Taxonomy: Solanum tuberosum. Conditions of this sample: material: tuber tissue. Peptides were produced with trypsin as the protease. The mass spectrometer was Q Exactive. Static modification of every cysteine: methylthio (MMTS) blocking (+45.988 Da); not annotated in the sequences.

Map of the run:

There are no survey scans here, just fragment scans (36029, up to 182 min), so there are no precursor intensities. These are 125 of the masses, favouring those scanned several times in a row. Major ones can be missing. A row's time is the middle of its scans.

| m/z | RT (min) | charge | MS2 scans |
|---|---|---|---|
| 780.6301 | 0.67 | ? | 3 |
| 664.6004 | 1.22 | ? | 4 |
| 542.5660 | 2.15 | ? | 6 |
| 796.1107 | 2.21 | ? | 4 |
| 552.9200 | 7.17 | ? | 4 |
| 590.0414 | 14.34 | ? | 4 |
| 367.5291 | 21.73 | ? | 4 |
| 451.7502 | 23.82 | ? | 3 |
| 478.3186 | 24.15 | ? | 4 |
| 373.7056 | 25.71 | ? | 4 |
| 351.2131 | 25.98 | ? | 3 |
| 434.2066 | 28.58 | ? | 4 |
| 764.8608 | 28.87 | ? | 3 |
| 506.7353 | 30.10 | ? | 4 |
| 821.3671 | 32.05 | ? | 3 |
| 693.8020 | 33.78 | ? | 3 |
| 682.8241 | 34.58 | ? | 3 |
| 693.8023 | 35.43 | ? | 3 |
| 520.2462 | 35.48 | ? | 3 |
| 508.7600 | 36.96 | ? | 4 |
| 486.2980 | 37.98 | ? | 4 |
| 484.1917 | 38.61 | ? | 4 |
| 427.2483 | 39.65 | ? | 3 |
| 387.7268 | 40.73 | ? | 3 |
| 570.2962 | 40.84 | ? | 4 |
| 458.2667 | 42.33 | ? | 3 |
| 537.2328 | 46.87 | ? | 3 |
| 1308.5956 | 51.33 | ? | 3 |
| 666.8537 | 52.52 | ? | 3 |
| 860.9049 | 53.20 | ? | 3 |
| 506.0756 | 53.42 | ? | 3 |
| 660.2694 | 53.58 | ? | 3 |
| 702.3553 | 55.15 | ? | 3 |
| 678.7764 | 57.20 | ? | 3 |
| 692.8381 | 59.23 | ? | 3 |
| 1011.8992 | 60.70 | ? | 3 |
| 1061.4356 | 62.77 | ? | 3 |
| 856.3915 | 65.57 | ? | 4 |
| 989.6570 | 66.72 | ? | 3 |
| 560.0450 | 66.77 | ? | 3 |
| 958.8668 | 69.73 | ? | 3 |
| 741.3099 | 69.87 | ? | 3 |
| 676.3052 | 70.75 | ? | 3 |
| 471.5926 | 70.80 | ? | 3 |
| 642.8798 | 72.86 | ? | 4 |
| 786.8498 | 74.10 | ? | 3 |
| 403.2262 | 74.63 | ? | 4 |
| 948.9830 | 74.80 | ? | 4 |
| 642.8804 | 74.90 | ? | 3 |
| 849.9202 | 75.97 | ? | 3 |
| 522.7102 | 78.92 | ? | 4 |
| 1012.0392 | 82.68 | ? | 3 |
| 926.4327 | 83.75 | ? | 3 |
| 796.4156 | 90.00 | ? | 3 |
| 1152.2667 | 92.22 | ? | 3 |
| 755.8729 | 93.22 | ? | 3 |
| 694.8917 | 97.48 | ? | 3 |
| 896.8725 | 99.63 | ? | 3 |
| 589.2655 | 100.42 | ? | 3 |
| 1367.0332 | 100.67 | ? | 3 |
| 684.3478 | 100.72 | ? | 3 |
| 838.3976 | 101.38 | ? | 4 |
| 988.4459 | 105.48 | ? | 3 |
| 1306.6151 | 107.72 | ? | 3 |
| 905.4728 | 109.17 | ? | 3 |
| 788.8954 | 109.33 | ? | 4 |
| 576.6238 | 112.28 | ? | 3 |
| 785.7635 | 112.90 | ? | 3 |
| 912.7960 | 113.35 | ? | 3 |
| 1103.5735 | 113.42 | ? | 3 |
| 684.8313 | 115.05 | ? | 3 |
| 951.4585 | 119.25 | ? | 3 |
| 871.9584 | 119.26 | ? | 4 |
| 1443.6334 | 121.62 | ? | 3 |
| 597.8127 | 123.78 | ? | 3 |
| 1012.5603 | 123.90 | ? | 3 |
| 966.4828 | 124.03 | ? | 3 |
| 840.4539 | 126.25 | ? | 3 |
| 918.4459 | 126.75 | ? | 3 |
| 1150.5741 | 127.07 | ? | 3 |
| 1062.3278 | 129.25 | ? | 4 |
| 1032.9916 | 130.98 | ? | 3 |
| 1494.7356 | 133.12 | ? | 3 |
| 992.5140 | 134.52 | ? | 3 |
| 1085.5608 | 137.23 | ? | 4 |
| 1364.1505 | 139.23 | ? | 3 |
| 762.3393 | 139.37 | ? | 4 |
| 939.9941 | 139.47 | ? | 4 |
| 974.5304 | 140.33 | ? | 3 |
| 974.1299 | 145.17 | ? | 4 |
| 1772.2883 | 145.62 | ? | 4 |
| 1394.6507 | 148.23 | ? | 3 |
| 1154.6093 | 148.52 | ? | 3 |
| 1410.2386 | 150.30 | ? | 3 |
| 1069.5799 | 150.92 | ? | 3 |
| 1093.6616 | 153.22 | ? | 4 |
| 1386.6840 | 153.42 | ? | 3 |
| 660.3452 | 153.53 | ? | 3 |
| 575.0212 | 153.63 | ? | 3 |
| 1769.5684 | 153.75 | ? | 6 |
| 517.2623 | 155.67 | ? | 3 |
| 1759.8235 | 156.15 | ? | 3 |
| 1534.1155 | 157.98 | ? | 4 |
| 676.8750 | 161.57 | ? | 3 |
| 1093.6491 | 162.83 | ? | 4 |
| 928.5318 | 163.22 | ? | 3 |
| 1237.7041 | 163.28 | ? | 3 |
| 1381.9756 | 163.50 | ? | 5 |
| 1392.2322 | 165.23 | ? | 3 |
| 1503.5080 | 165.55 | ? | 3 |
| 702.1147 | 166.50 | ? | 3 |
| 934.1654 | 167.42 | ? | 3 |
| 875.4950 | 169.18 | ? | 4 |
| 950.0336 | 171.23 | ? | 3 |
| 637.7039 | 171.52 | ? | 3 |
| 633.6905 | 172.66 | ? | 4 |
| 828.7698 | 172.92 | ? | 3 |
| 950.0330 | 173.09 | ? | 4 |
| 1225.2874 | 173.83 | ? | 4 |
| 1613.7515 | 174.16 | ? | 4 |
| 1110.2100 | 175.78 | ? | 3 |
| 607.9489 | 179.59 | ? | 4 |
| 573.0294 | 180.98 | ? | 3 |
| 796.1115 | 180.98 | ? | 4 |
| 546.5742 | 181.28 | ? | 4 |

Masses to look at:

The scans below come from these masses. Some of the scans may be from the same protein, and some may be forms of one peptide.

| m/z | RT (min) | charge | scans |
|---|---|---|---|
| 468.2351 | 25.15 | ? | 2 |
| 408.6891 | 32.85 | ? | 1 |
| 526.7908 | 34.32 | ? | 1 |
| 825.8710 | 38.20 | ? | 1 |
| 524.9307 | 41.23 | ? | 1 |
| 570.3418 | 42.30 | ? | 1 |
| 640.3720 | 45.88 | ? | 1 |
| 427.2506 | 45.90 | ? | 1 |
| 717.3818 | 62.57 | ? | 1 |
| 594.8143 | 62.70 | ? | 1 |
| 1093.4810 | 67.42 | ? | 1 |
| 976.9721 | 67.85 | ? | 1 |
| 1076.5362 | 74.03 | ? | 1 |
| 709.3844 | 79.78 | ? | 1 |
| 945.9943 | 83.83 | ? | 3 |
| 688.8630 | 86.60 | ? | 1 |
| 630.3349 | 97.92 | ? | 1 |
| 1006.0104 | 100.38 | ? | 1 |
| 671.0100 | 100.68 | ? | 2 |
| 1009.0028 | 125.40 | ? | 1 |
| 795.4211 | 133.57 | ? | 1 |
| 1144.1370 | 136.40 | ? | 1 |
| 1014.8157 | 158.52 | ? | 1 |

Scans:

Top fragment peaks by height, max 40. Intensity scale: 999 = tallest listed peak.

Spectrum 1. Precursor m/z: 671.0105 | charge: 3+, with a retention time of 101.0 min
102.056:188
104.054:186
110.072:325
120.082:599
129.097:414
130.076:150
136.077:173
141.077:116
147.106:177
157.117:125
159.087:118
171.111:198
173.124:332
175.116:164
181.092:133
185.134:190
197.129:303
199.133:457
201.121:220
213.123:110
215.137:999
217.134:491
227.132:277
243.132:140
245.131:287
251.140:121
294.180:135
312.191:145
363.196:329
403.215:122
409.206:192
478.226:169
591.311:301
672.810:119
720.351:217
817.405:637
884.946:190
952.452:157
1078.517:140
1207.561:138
Annotated peaks: a1 at 102.056, imm H at 110.072, imm F at 120.082, y1 at 175.116, a2 at 215.137, b2 at 243.132, a3 at 312.191, y3 at 363.196, y7(2+) at 409.206, y4 at 478.226, y5 at 591.311, y11(2+) at 672.810, y6 at 720.351, y7 at 817.405, y15(2+) at 884.946, y9 at 1078.517, y10 at 1207.561
Interpretation: ELPTLLHENFPELDTSR - 0.99
Protein: S-formylglutathione hydrolase (KY290_020933, A0ABQ7V027)

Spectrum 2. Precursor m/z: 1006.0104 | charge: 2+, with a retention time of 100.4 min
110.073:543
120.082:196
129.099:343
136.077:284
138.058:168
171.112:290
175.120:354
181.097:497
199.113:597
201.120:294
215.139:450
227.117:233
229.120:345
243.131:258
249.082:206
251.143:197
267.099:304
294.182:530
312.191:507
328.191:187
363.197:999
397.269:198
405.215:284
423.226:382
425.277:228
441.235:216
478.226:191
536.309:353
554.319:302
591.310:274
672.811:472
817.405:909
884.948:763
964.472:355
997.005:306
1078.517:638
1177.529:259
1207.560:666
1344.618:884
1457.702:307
The same neutral mass as scan 1, in a different charge state. Recurring here: that scan's y3, y4, y5, y7, y9, y10, y11(2+) and y15(2+).
Annotated peaks: imm H at 110.073, imm F at 120.082, y1 at 175.120, a2 at 215.139, LD internal at 229.120, b2 at 243.131, a3 at 312.191, y3 at 363.197, b4-18 at 423.226, LPTL internal at 425.277, b4 at 441.235, y4 at 478.226, b5-18 at 536.309, b5 at 554.319, y5 at 591.310, y11(2+) at 672.811, y7 at 817.405, y15(2+) at 884.948, y8 at 964.472, p-18(2+) at 997.005, y9 at 1078.517, y10 at 1207.560, y11 at 1344.618, y12 at 1457.702
Interpretation: ELPTLLHENFPELDTSR - 0.99
Protein: S-formylglutathione hydrolase (KY290_020933, A0ABQ7V027)

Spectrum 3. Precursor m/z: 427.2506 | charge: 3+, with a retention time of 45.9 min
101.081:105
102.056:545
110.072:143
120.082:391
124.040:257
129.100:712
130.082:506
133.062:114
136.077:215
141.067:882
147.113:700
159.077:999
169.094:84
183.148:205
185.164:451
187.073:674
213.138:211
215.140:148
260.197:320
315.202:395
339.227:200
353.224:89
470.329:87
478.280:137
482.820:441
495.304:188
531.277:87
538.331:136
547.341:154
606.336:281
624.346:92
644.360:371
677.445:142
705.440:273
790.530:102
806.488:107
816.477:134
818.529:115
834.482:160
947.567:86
Annotated peaks: imm E at 102.056, y1 at 147.113, a2 at 159.077, b2 at 187.073, y2 at 260.197, y8(2+) at 482.820, PLRQ internal at 495.304, y9-18(2+) at 538.331, y9(2+) at 547.341, PLRQPI internal at 705.440
Interpretation: GEEPLRQPIIK - 0.99
Protein: Ribokinase (LOC102591122, M1AA65)

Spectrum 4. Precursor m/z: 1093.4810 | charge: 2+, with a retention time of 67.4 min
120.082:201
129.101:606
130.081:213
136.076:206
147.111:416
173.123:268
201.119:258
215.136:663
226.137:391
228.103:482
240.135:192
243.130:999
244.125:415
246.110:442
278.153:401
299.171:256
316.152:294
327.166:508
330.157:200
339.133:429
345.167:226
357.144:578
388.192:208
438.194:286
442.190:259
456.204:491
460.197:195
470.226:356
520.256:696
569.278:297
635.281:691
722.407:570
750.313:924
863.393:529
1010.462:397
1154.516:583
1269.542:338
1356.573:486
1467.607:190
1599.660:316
Annotated peaks: imm F at 120.082, y1-18 at 129.101, y1 at 147.111, a2 at 215.136, SGT internal at 246.110, y2 at 278.153, TVD internal at 316.152, b5-18 at 470.226, y4 at 520.256, y5 at 635.281, y6 at 750.313, y7 at 863.393, y8 at 1010.462, y10 at 1154.516, y11 at 1269.542, y12 at 1356.573, y13-17 at 1467.607, y14 at 1599.660
Interpretation: IESGTVDQSDGSFLDDNQMK - 0.99
Protein: Ferredoxin (KY290_008435, A0ABQ7W8K9)

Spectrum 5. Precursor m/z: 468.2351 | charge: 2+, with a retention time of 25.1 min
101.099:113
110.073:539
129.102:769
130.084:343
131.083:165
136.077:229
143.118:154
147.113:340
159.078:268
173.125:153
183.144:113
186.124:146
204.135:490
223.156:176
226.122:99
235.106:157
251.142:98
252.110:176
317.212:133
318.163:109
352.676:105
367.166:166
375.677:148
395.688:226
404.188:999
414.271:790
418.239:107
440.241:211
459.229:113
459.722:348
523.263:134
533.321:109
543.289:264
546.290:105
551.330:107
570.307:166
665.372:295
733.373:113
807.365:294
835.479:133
Annotated peaks: y1-18 at 129.102, y1-17 at 130.084, y1 at 147.113, y2-18 at 186.124, y2 at 204.135, y7(2+) at 404.188, p-18(2+) at 459.229, p-17(2+) at 459.722, y5 at 546.290, y7 at 807.365
Interpretation: KM[Oxidation]NLDNGK - 0.95
Protein: TF-B3 domain-containing protein (KY290_010720, A0ABQ7VYK7)

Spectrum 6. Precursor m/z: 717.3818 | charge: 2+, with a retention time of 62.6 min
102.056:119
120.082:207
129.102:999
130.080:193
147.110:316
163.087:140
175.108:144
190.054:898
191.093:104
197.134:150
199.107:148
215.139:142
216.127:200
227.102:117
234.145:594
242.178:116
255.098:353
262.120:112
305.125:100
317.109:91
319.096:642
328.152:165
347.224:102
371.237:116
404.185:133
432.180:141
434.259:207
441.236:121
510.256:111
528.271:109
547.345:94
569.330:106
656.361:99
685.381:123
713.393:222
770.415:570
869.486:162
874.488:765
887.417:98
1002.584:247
Annotated peaks: imm E at 102.056, y1-18 at 129.102, y1 at 147.110, b1 at 190.054, PT internal at 199.107, y2 at 234.145, b2-64 at 255.098, b2 at 319.096, PTE internal at 328.152, a3 at 404.185, b3 at 432.180, y4 at 434.259, PTEI internal at 441.236, PTEIS internal at 528.271, y5 at 547.345, p-64(2+) at 685.381, y8 at 874.488, b7 at 887.417, y9 at 1002.584
Interpretation: [Acetyl]-M[Oxidation]EIKPTEISISK - 0.99
Protein: S-formylglutathione hydrolase (KY290_020933, A0ABQ7V027)

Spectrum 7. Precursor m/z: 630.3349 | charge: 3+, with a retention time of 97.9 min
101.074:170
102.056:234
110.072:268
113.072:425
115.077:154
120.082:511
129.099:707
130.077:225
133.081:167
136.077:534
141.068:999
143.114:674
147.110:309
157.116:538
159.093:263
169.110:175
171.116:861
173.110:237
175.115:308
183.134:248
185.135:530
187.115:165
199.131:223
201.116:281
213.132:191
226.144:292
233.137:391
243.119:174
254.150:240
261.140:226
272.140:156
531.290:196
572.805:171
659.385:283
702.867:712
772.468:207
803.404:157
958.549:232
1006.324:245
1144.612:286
Annotated peaks: imm E at 102.056, imm Y at 136.077, imm W at 159.093, y4 at 531.290, y9(2+) at 572.805, y5 at 659.385, y11(2+) at 702.867, y6 at 772.468, y13(2+) at 803.404, y7 at 958.549, y9 at 1144.612
Interpretation: VALSNPYGEWIKENLR - 0.99
Protein: glutamate synthase (ferredoxin) (LOC102600112, M1AL00)

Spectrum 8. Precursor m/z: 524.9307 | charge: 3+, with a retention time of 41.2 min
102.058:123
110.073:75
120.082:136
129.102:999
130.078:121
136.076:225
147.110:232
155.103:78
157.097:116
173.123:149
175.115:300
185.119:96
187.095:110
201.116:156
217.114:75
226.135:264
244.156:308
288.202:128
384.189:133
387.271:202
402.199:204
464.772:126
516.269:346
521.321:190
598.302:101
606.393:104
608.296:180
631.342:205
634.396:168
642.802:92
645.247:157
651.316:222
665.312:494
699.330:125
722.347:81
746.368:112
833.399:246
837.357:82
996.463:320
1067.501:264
Annotated peaks: imm F at 120.082, y1-18 at 129.102, y8(2+) at 464.772, b10(2+) at 608.296, b5 at 645.247, b11(2+) at 665.312
Interpretation: DREDEIRPFGNPK - 0.90
Protein: glutamate synthase (ferredoxin) (LOC102600112, M1AL00)

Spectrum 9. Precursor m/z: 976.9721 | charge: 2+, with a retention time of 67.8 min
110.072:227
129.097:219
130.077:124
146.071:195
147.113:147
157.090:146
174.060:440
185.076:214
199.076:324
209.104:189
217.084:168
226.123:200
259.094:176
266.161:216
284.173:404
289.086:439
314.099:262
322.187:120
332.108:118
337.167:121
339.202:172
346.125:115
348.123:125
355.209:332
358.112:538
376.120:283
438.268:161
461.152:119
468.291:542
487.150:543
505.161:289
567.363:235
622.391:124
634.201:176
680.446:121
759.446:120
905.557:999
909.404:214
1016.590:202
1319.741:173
Annotated peaks: imm H at 110.072, y1 at 147.113, b1 at 174.060, AH internal at 209.104, SE internal at 217.084, EE internal at 259.094, y2-18 at 266.161, y2 at 284.173, b2 at 289.086, DSE-18 internal at 314.099, LAH internal at 322.187, DSE internal at 332.108, PQL internal at 339.202, SEE internal at 346.125, a3 at 348.123, y3 at 355.209, b3-18 at 358.112, b3 at 376.120, PQLV internal at 438.268, DSEE internal at 461.152, y4 at 468.291, b4-18 at 487.150, b4 at 505.161, y5 at 567.363, PQLVLA internal at 622.391, b5 at 634.201, y6 at 680.446, y8 at 905.557, y9-17 at 1016.590, y12 at 1319.741
Interpretation: [Acetyl]-MDSEEGTQQPQLVLAHK - 0.99
Protein: PCI domain-containing protein (KY290_032632, A0ABQ7UCR0)

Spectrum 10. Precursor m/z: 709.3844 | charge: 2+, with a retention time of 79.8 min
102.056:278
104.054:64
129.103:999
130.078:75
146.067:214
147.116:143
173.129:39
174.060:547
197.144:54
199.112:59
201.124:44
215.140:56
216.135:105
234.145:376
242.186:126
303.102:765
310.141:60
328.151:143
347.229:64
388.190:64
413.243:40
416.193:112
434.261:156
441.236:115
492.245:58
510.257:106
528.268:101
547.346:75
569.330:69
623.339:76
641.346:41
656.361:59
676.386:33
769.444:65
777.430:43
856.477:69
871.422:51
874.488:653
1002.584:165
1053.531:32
Relative to scan 6, this peptide measures about 15.99 Da lighter. Recurring here: scan 6's y2, y4, y5, y8 and y9. Moved by the same mass: scan 6's b1 to 174.060, b2 to 303.102, b7 to 871.422.
Annotated peaks: imm E at 102.056, imm M at 104.054, y1-18 at 129.103, IS-28 internal at 173.129, b1 at 174.060, IS internal at 201.124, y2-18 at 216.135, y2 at 234.145, IK internal at 242.186, b2 at 303.102, PTE-18 internal at 310.141, PTE internal at 328.151, y3 at 347.229, a3 at 388.190, y4 at 434.261, PTEI internal at 441.236, PTEIS internal at 528.268, y5 at 547.346, y6 at 676.386, y7 at 777.430, y8-18 at 856.477, b7 at 871.422, y8 at 874.488, y9 at 1002.584, b9-18 at 1053.531
Interpretation: [Acetyl]-MEIKPTEISISK - 0.99
Protein: S-formylglutathione hydrolase (KY290_020933, A0ABQ7V027)

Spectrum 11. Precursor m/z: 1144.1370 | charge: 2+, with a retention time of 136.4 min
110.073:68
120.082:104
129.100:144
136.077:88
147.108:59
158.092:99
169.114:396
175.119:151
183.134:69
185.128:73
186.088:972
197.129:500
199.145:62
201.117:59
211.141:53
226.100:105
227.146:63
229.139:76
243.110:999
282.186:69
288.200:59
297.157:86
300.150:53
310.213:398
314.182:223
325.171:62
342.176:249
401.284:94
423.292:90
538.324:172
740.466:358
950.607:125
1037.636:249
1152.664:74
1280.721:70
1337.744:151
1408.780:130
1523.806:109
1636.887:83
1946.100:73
Annotated peaks: a2 at 158.092, y1 at 175.119, b2 at 186.088, VP internal at 197.129, b3 at 243.110, y2 at 288.200, PVI internal at 310.213, a4 at 314.182, b4 at 342.176, y3 at 401.284, PVILD internal at 538.324, y6 at 740.466, y8 at 950.607, y9 at 1037.636, y10 at 1152.664, y12 at 1280.721, y13 at 1337.744, y14 at 1408.780, y15 at 1523.806, y16 at 1636.887, y19 at 1946.100
Interpretation: NAGVPVILDAGGADSPIPLELLR - 0.99
Protein: Ribokinase (LOC102591122, M1AA65)

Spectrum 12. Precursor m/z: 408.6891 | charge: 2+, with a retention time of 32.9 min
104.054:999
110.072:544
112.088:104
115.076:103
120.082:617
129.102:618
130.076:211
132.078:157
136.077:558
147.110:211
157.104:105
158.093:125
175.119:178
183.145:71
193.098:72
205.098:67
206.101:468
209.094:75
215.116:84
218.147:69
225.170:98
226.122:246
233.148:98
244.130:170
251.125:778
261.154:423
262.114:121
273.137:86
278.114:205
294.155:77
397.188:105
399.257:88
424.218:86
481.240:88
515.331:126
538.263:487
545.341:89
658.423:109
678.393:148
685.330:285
Annotated peaks: imm M at 104.054, imm F at 120.082, y1-18 at 129.102, imm Y at 136.077, y1 at 147.110, FG internal at 205.098, y2-17 at 244.130, a2 at 251.125, y2 at 261.154, YN internal at 278.114, y3 at 424.218, y4 at 481.240, y5 at 538.263, y6 at 685.330
Interpretation: MFGGYNK - 0.98
Protein: S-formylglutathione hydrolase (KY290_020933, A0ABQ7V027)

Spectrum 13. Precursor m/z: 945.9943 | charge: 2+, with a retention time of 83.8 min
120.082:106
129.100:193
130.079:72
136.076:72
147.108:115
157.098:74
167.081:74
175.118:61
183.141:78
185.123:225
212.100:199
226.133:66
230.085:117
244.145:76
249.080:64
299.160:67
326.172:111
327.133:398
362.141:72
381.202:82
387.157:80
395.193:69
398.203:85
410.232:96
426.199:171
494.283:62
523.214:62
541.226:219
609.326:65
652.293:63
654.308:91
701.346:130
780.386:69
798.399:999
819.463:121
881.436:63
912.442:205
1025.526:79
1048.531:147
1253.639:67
Annotated peaks: PPAE internal at 395.193, PNDV internal at 426.199, PNDVD internal at 541.226, PPAEQE internal at 652.293, PNDVDL internal at 654.308, y6 at 701.346, y7-18 at 780.386, y7 at 798.399, y8 at 912.442, y9 at 1025.526, y11 at 1253.639
Interpretation: VLPNDVDLLNPPAEQEK - 0.90
Protein: 40S ribosomal protein S27 (Q3HVK9)

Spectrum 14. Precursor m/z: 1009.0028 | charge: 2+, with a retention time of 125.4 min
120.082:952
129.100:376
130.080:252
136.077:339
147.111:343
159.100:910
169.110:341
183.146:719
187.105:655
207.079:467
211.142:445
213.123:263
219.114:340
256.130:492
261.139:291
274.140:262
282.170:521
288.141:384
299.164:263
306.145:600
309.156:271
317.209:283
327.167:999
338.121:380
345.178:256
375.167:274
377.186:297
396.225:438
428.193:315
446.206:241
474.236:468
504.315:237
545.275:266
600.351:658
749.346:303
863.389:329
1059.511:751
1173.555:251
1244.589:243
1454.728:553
Annotated peaks: imm F at 120.082, y1 at 147.111, b2 at 187.105, AF internal at 219.114, b3-18 at 256.130, b3 at 274.140, SAF internal at 306.145, b4-18 at 327.167, b4 at 345.178, PIAN internal at 396.225, b5-18 at 474.236, b6-18 at 545.275, y5 at 600.351, y6 at 749.346, y7 at 863.389, y9 at 1059.511, y10 at 1173.555, y11 at 1244.589, y13 at 1454.728
Interpretation: SVSAFAPIANPVNCPWGLK - 0.99
Protein: S-formylglutathione hydrolase (KY290_020933, A0ABQ7V027)

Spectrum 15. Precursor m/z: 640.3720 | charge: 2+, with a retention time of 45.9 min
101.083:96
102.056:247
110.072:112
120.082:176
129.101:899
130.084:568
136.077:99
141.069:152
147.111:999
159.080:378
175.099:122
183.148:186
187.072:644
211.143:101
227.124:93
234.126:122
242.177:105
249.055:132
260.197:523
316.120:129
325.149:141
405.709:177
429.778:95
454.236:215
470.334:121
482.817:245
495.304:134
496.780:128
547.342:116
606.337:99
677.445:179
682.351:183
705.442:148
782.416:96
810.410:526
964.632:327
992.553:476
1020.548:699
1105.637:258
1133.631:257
Same neutral mass as scan 3, at another charge and at about the same time. Recurring here: that scan's b2, y1, y2, y8(2+) and y9(2+).
Annotated peaks: imm E at 102.056, y1-18 at 129.101, y1-17 at 130.084, y1 at 147.111, PL-28 internal at 183.148, b2 at 187.072, PL internal at 211.143, y2 at 260.197, b7(2+) at 405.709, b8(2+) at 454.236, y4 at 470.334, y8(2+) at 482.817, PLRQ internal at 495.304, y9(2+) at 547.342, b6 at 682.351, PLRQPI internal at 705.442, a7 at 782.416, b7 at 810.410, y8 at 964.632, a9 at 992.553, b9 at 1020.548, a10 at 1105.637, b10 at 1133.631
Interpretation: GEEPLRQPIIK - 0.98
Protein: Ribokinase (LOC102591122, M1AA65)

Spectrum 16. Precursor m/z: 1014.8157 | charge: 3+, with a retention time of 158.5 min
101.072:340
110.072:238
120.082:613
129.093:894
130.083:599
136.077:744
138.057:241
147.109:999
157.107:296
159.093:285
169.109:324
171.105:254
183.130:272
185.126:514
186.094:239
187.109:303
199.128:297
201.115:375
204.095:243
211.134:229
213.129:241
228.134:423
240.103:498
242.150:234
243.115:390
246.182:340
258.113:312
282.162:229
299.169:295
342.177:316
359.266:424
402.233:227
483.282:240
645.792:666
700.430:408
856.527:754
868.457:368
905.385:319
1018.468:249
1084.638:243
Annotated peaks: imm Q at 101.072, imm F at 120.082, imm Y at 136.077, y2 at 246.182, VNQ internal at 342.177, y3 at 359.266, y6 at 700.430, y8 at 856.527, b8 at 905.385, b9 at 1018.468, y10 at 1084.638
Interpretation: MPTGNFEQISNAVEQCYDLGVNQVLVK - 0.90
Protein: Ribokinase (LOC102591122, M1AA65)

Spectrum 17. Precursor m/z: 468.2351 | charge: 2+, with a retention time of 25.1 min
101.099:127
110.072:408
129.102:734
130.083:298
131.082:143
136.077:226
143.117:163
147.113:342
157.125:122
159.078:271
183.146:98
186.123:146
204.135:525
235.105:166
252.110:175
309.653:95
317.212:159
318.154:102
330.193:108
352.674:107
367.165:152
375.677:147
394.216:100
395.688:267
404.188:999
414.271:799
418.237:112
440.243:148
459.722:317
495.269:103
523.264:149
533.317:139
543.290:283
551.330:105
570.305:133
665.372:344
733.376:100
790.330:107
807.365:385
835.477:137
Same precursor as scan 5 and at about the same time. Shared peaks include scan 5's y1, y2, y7 and y7(2+).
Annotated peaks: y1-18 at 129.102, y1 at 147.113, y2-18 at 186.123, y2 at 204.135, b5(2+) at 309.653, y7(2+) at 404.188, p-17(2+) at 459.722, y7-17 at 790.330, y7 at 807.365
Interpretation: KM[Oxidation]NLDNGK - 0.95
Protein: TF-B3 domain-containing protein (KY290_010720, A0ABQ7VYK7)

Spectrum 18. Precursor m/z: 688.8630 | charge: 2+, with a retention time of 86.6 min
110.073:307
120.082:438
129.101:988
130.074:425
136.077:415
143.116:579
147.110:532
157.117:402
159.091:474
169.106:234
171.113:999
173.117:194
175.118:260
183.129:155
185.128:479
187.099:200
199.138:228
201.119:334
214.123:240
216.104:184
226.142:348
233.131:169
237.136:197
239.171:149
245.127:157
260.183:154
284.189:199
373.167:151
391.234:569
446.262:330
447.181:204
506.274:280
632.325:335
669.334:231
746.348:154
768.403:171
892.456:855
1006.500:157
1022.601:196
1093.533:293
Annotated peaks: y1-18 at 129.101, imm Y at 136.077, a2 at 143.116, imm W at 159.091, b2 at 171.113, PYGEWI internal at 746.348, y7 at 892.456, y8 at 1006.500, y9 at 1093.533
Interpretation: VALSNPYGEWIK - 0.90
Protein: glutamate synthase (ferredoxin) (LOC102600112, M1AL00)

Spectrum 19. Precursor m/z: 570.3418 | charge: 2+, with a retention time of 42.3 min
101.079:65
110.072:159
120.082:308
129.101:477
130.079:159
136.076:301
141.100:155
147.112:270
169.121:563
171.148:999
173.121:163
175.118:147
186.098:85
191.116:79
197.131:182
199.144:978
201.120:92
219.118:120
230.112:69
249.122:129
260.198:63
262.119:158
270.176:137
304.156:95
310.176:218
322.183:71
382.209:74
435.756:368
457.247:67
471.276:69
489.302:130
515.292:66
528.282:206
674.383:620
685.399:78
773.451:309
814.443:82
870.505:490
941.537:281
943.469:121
Annotated peaks: y1-18 at 129.101, y1 at 147.112, a2 at 171.148, b2 at 199.144, QT internal at 230.112, y2 at 260.198, b3 at 270.176, PVGQ internal at 382.209, y8(2+) at 435.756, y9(2+) at 471.276, y4 at 489.302, y6 at 674.383, y7 at 773.451, y8 at 870.505, y9 at 941.537
Interpretation: VVAPVGQTQLK - 0.99
Protein: glutamate synthase (ferredoxin) (LOC102600112, M1AL00)

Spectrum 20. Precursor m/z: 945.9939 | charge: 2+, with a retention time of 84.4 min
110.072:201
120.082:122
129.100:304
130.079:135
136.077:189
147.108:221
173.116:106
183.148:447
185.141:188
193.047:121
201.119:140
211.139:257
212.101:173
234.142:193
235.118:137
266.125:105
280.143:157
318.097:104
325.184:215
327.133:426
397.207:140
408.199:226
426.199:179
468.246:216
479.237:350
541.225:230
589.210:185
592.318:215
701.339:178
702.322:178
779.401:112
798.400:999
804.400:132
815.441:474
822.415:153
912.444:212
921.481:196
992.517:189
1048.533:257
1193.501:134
The same precursor as scan 13. Shared peaks include scan 13's y6, y7 and y8.
Annotated peaks: y6 at 701.339, y7 at 798.400, y8 at 912.444
Interpretation: VLPNDVDLLNPPAEQEK - 0.60; or other - 0.40
Protein: 40S ribosomal protein S27 (Q3HVK9), if the peptide is right

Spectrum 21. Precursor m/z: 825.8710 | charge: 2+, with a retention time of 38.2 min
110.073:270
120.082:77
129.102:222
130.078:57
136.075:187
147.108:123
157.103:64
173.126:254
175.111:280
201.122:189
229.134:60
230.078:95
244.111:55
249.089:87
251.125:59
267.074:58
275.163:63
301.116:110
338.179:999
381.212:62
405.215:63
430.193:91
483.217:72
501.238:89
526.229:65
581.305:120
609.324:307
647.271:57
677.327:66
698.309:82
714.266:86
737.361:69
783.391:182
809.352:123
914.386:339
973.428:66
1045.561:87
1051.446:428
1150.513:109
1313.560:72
Annotated peaks: imm H at 110.073, imm Y at 136.075, a2 at 173.126, b2 at 201.122, ND internal at 230.078, NDA internal at 301.116, y2 at 338.179, b4 at 430.193, b5-18 at 483.217, b5 at 501.238, y9(2+) at 526.229, y6 at 698.309, b7 at 737.361, y7-18 at 809.352, y8 at 914.386, y9 at 1051.446, y10 at 1150.513, b13 at 1313.560
Interpretation: SLNDAVHSETSGDYR - 0.99
Protein: Annexin (KY290_022630, A0ABQ7V4X4)

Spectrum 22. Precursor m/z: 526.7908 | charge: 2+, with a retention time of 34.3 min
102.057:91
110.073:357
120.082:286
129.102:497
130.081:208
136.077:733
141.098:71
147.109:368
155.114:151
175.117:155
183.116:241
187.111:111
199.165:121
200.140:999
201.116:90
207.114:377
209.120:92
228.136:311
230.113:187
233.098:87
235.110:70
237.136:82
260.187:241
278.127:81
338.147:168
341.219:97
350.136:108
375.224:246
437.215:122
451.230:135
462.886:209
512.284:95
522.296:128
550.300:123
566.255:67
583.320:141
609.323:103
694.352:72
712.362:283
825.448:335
Annotated peaks: imm H at 110.073, y1-18 at 129.102, a2 at 200.140, b2 at 228.136, EAH internal at 338.147, b3 at 341.219, y3 at 375.224, EAHV internal at 437.215, IEAH internal at 451.230, y4 at 512.284, y5 at 583.320, y6-18 at 694.352, y6 at 712.362, y7 at 825.448
Interpretation: NLIEAHVEK - 0.95
Protein: glutamate synthase (ferredoxin) (LOC102600112, M1AL00)

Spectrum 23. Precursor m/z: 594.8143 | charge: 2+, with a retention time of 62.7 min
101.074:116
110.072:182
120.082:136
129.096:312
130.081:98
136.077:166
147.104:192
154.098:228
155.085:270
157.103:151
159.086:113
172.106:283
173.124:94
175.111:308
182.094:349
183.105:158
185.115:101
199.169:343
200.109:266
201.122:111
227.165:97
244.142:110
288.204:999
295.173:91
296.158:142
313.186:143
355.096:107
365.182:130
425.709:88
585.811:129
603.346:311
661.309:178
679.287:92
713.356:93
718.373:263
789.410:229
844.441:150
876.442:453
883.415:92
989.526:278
Annotated peaks: a2 at 172.106, b2-18 at 182.094, LS internal at 201.122, y2 at 288.204, b3-18 at 295.173, b3-17 at 296.158, b3 at 313.186, p-18(2+) at 585.811, y5 at 603.346, y6 at 718.373, y7 at 789.410, y8 at 876.442, b9-18 at 883.415, y9 at 989.526
Interpretation: QALSADSIDLR - 0.99
Protein: Annexin (KY290_022630, A0ABQ7V4X4)

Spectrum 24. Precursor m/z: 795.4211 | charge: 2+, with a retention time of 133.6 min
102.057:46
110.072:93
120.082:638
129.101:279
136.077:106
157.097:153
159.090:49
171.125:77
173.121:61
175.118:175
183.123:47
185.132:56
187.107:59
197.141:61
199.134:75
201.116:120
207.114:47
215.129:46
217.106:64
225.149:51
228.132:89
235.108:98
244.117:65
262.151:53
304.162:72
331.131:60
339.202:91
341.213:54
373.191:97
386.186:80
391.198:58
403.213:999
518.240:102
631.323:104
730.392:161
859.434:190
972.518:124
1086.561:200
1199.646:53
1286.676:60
Annotated peaks: imm F at 120.082, a2 at 129.101, b2 at 157.097, y1 at 175.118, FS-28 internal at 207.114, LN internal at 228.132, FS internal at 235.108, b3 at 304.162, b4-18 at 373.191, y3-17 at 386.186, b4 at 391.198, y3 at 403.213, y4 at 518.240, y5 at 631.323, y6 at 730.392, y7 at 859.434, y8 at 972.518, y9 at 1086.561, y10 at 1199.646, y11 at 1286.676
Interpretation: GVFSLNLEVLDPMR - 0.99
Protein: PCI domain-containing protein (KY290_032632, A0ABQ7UCR0)

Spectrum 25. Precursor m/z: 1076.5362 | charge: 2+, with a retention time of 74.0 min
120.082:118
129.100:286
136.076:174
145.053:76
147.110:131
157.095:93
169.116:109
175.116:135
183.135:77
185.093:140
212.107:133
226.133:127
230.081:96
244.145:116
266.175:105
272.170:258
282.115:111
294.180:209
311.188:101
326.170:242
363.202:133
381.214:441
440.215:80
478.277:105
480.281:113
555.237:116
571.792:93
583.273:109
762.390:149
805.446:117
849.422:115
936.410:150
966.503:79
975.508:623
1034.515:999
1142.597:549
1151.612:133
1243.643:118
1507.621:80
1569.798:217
Annotated peaks: imm F at 120.082, y1 at 175.116, PPV internal at 294.180, SPPV internal at 381.214, b6 at 583.273, y8 at 762.390, y9 at 849.422, y21-18(2+) at 966.503, y21(2+) at 975.508, y12 at 1142.597, y13 at 1243.643, y17 at 1569.798
Interpretation: DSPPVSPAGTTPPVSPFAGSAGR - 0.90
Protein: Drm3 (KY290_002639, A0ABQ7WQM6)

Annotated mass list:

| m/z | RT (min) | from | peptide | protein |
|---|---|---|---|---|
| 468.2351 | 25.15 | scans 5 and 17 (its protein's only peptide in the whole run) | KM[Oxidation]NLDNGK | TF-B3 domain-containing protein (A0ABQ7VYK7) (rests on one peptide) |
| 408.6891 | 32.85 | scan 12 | MFGGYNK | S-formylglutathione hydrolase (A0ABQ7V027) |
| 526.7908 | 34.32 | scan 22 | NLIEAHVEK | glutamate synthase (ferredoxin) (M1AL00) |
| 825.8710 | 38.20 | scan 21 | SLNDAVHSETSGDYR | Annexin (A0ABQ7V4X4) |
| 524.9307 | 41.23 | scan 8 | DREDEIRPFGNPK | glutamate synthase (ferredoxin) (M1AL00) |
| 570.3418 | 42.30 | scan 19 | VVAPVGQTQLK | glutamate synthase (ferredoxin) (M1AL00) |
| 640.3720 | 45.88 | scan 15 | GEEPLRQPIIK | Ribokinase (M1AA65) |
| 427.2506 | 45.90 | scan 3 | GEEPLRQPIIK | Ribokinase (M1AA65) |
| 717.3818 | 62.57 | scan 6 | [Acetyl]-M[Oxidation]EIKPTEISISK | S-formylglutathione hydrolase (A0ABQ7V027) |
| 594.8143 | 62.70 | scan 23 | QALSADSIDLR | Annexin (A0ABQ7V4X4) |
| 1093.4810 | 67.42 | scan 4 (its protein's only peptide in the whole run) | IESGTVDQSDGSFLDDNQMK | Ferredoxin (A0ABQ7W8K9) (rests on one peptide) |
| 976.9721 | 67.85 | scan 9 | [Acetyl]-MDSEEGTQQPQLVLAHK | PCI domain-containing protein (A0ABQ7UCR0) |
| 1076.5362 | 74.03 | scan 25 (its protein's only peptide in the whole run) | DSPPVSPAGTTPPVSPFAGSAGR | Drm3 (A0ABQ7WQM6) (rests on one peptide) |
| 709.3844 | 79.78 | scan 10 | [Acetyl]-MEIKPTEISISK | S-formylglutathione hydrolase (A0ABQ7V027) |
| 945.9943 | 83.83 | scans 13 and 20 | VLPNDVDLLNPPAEQEK | 40S ribosomal protein S27 (Q3HVK9) |
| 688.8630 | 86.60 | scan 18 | VALSNPYGEWIK | glutamate synthase (ferredoxin) (M1AL00) |
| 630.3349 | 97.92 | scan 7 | VALSNPYGEWIKENLR | glutamate synthase (ferredoxin) (M1AL00) |
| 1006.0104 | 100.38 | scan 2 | ELPTLLHENFPELDTSR | S-formylglutathione hydrolase (A0ABQ7V027) |
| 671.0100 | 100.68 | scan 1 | ELPTLLHENFPELDTSR | S-formylglutathione hydrolase (A0ABQ7V027) |
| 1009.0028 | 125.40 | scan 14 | SVSAFAPIANPVNCPWGLK | S-formylglutathione hydrolase (A0ABQ7V027) |
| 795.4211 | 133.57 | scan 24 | GVFSLNLEVLDPMR | PCI domain-containing protein (A0ABQ7UCR0) |
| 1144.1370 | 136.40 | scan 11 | NAGVPVILDAGGADSPIPLELLR | Ribokinase (M1AA65) |
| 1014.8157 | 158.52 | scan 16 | MPTGNFEQISNAVEQCYDLGVNQVLVK | Ribokinase (M1AA65) |

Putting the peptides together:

- Scans 1, 2, 6, 10, 12 and 14: 4 peptides of S-formylglutathione hydrolase (KY290_020933, A0ABQ7V027). These scans cover residues 1-19, 129-145 and 171-189 of its 284 residues.
- Scans 3, 11, 15 and 16: 3 peptides of Ribokinase (LOC102591122, M1AA65). These scans cover residues 244-266, 284-310 and 322-332 of its 397 residues.
- Scans 7, 8, 18, 19 and 22: 5 peptides of glutamate synthase (ferredoxin) (LOC102600112, M1AL00). These scans cover residues 357-369, 512-527 and 1545-1564 of its 1621 residues.
- Scans 9 and 24: 2 peptides of PCI domain-containing protein (KY290_032632, A0ABQ7UCR0). These scans cover residues 1-17 and 58-71 of its 386 residues.
- Scans 21 and 23: 2 peptides of Annexin (KY290_022630, A0ABQ7V4X4). These scans cover residues 94-104 and 291-305 of its 316 residues.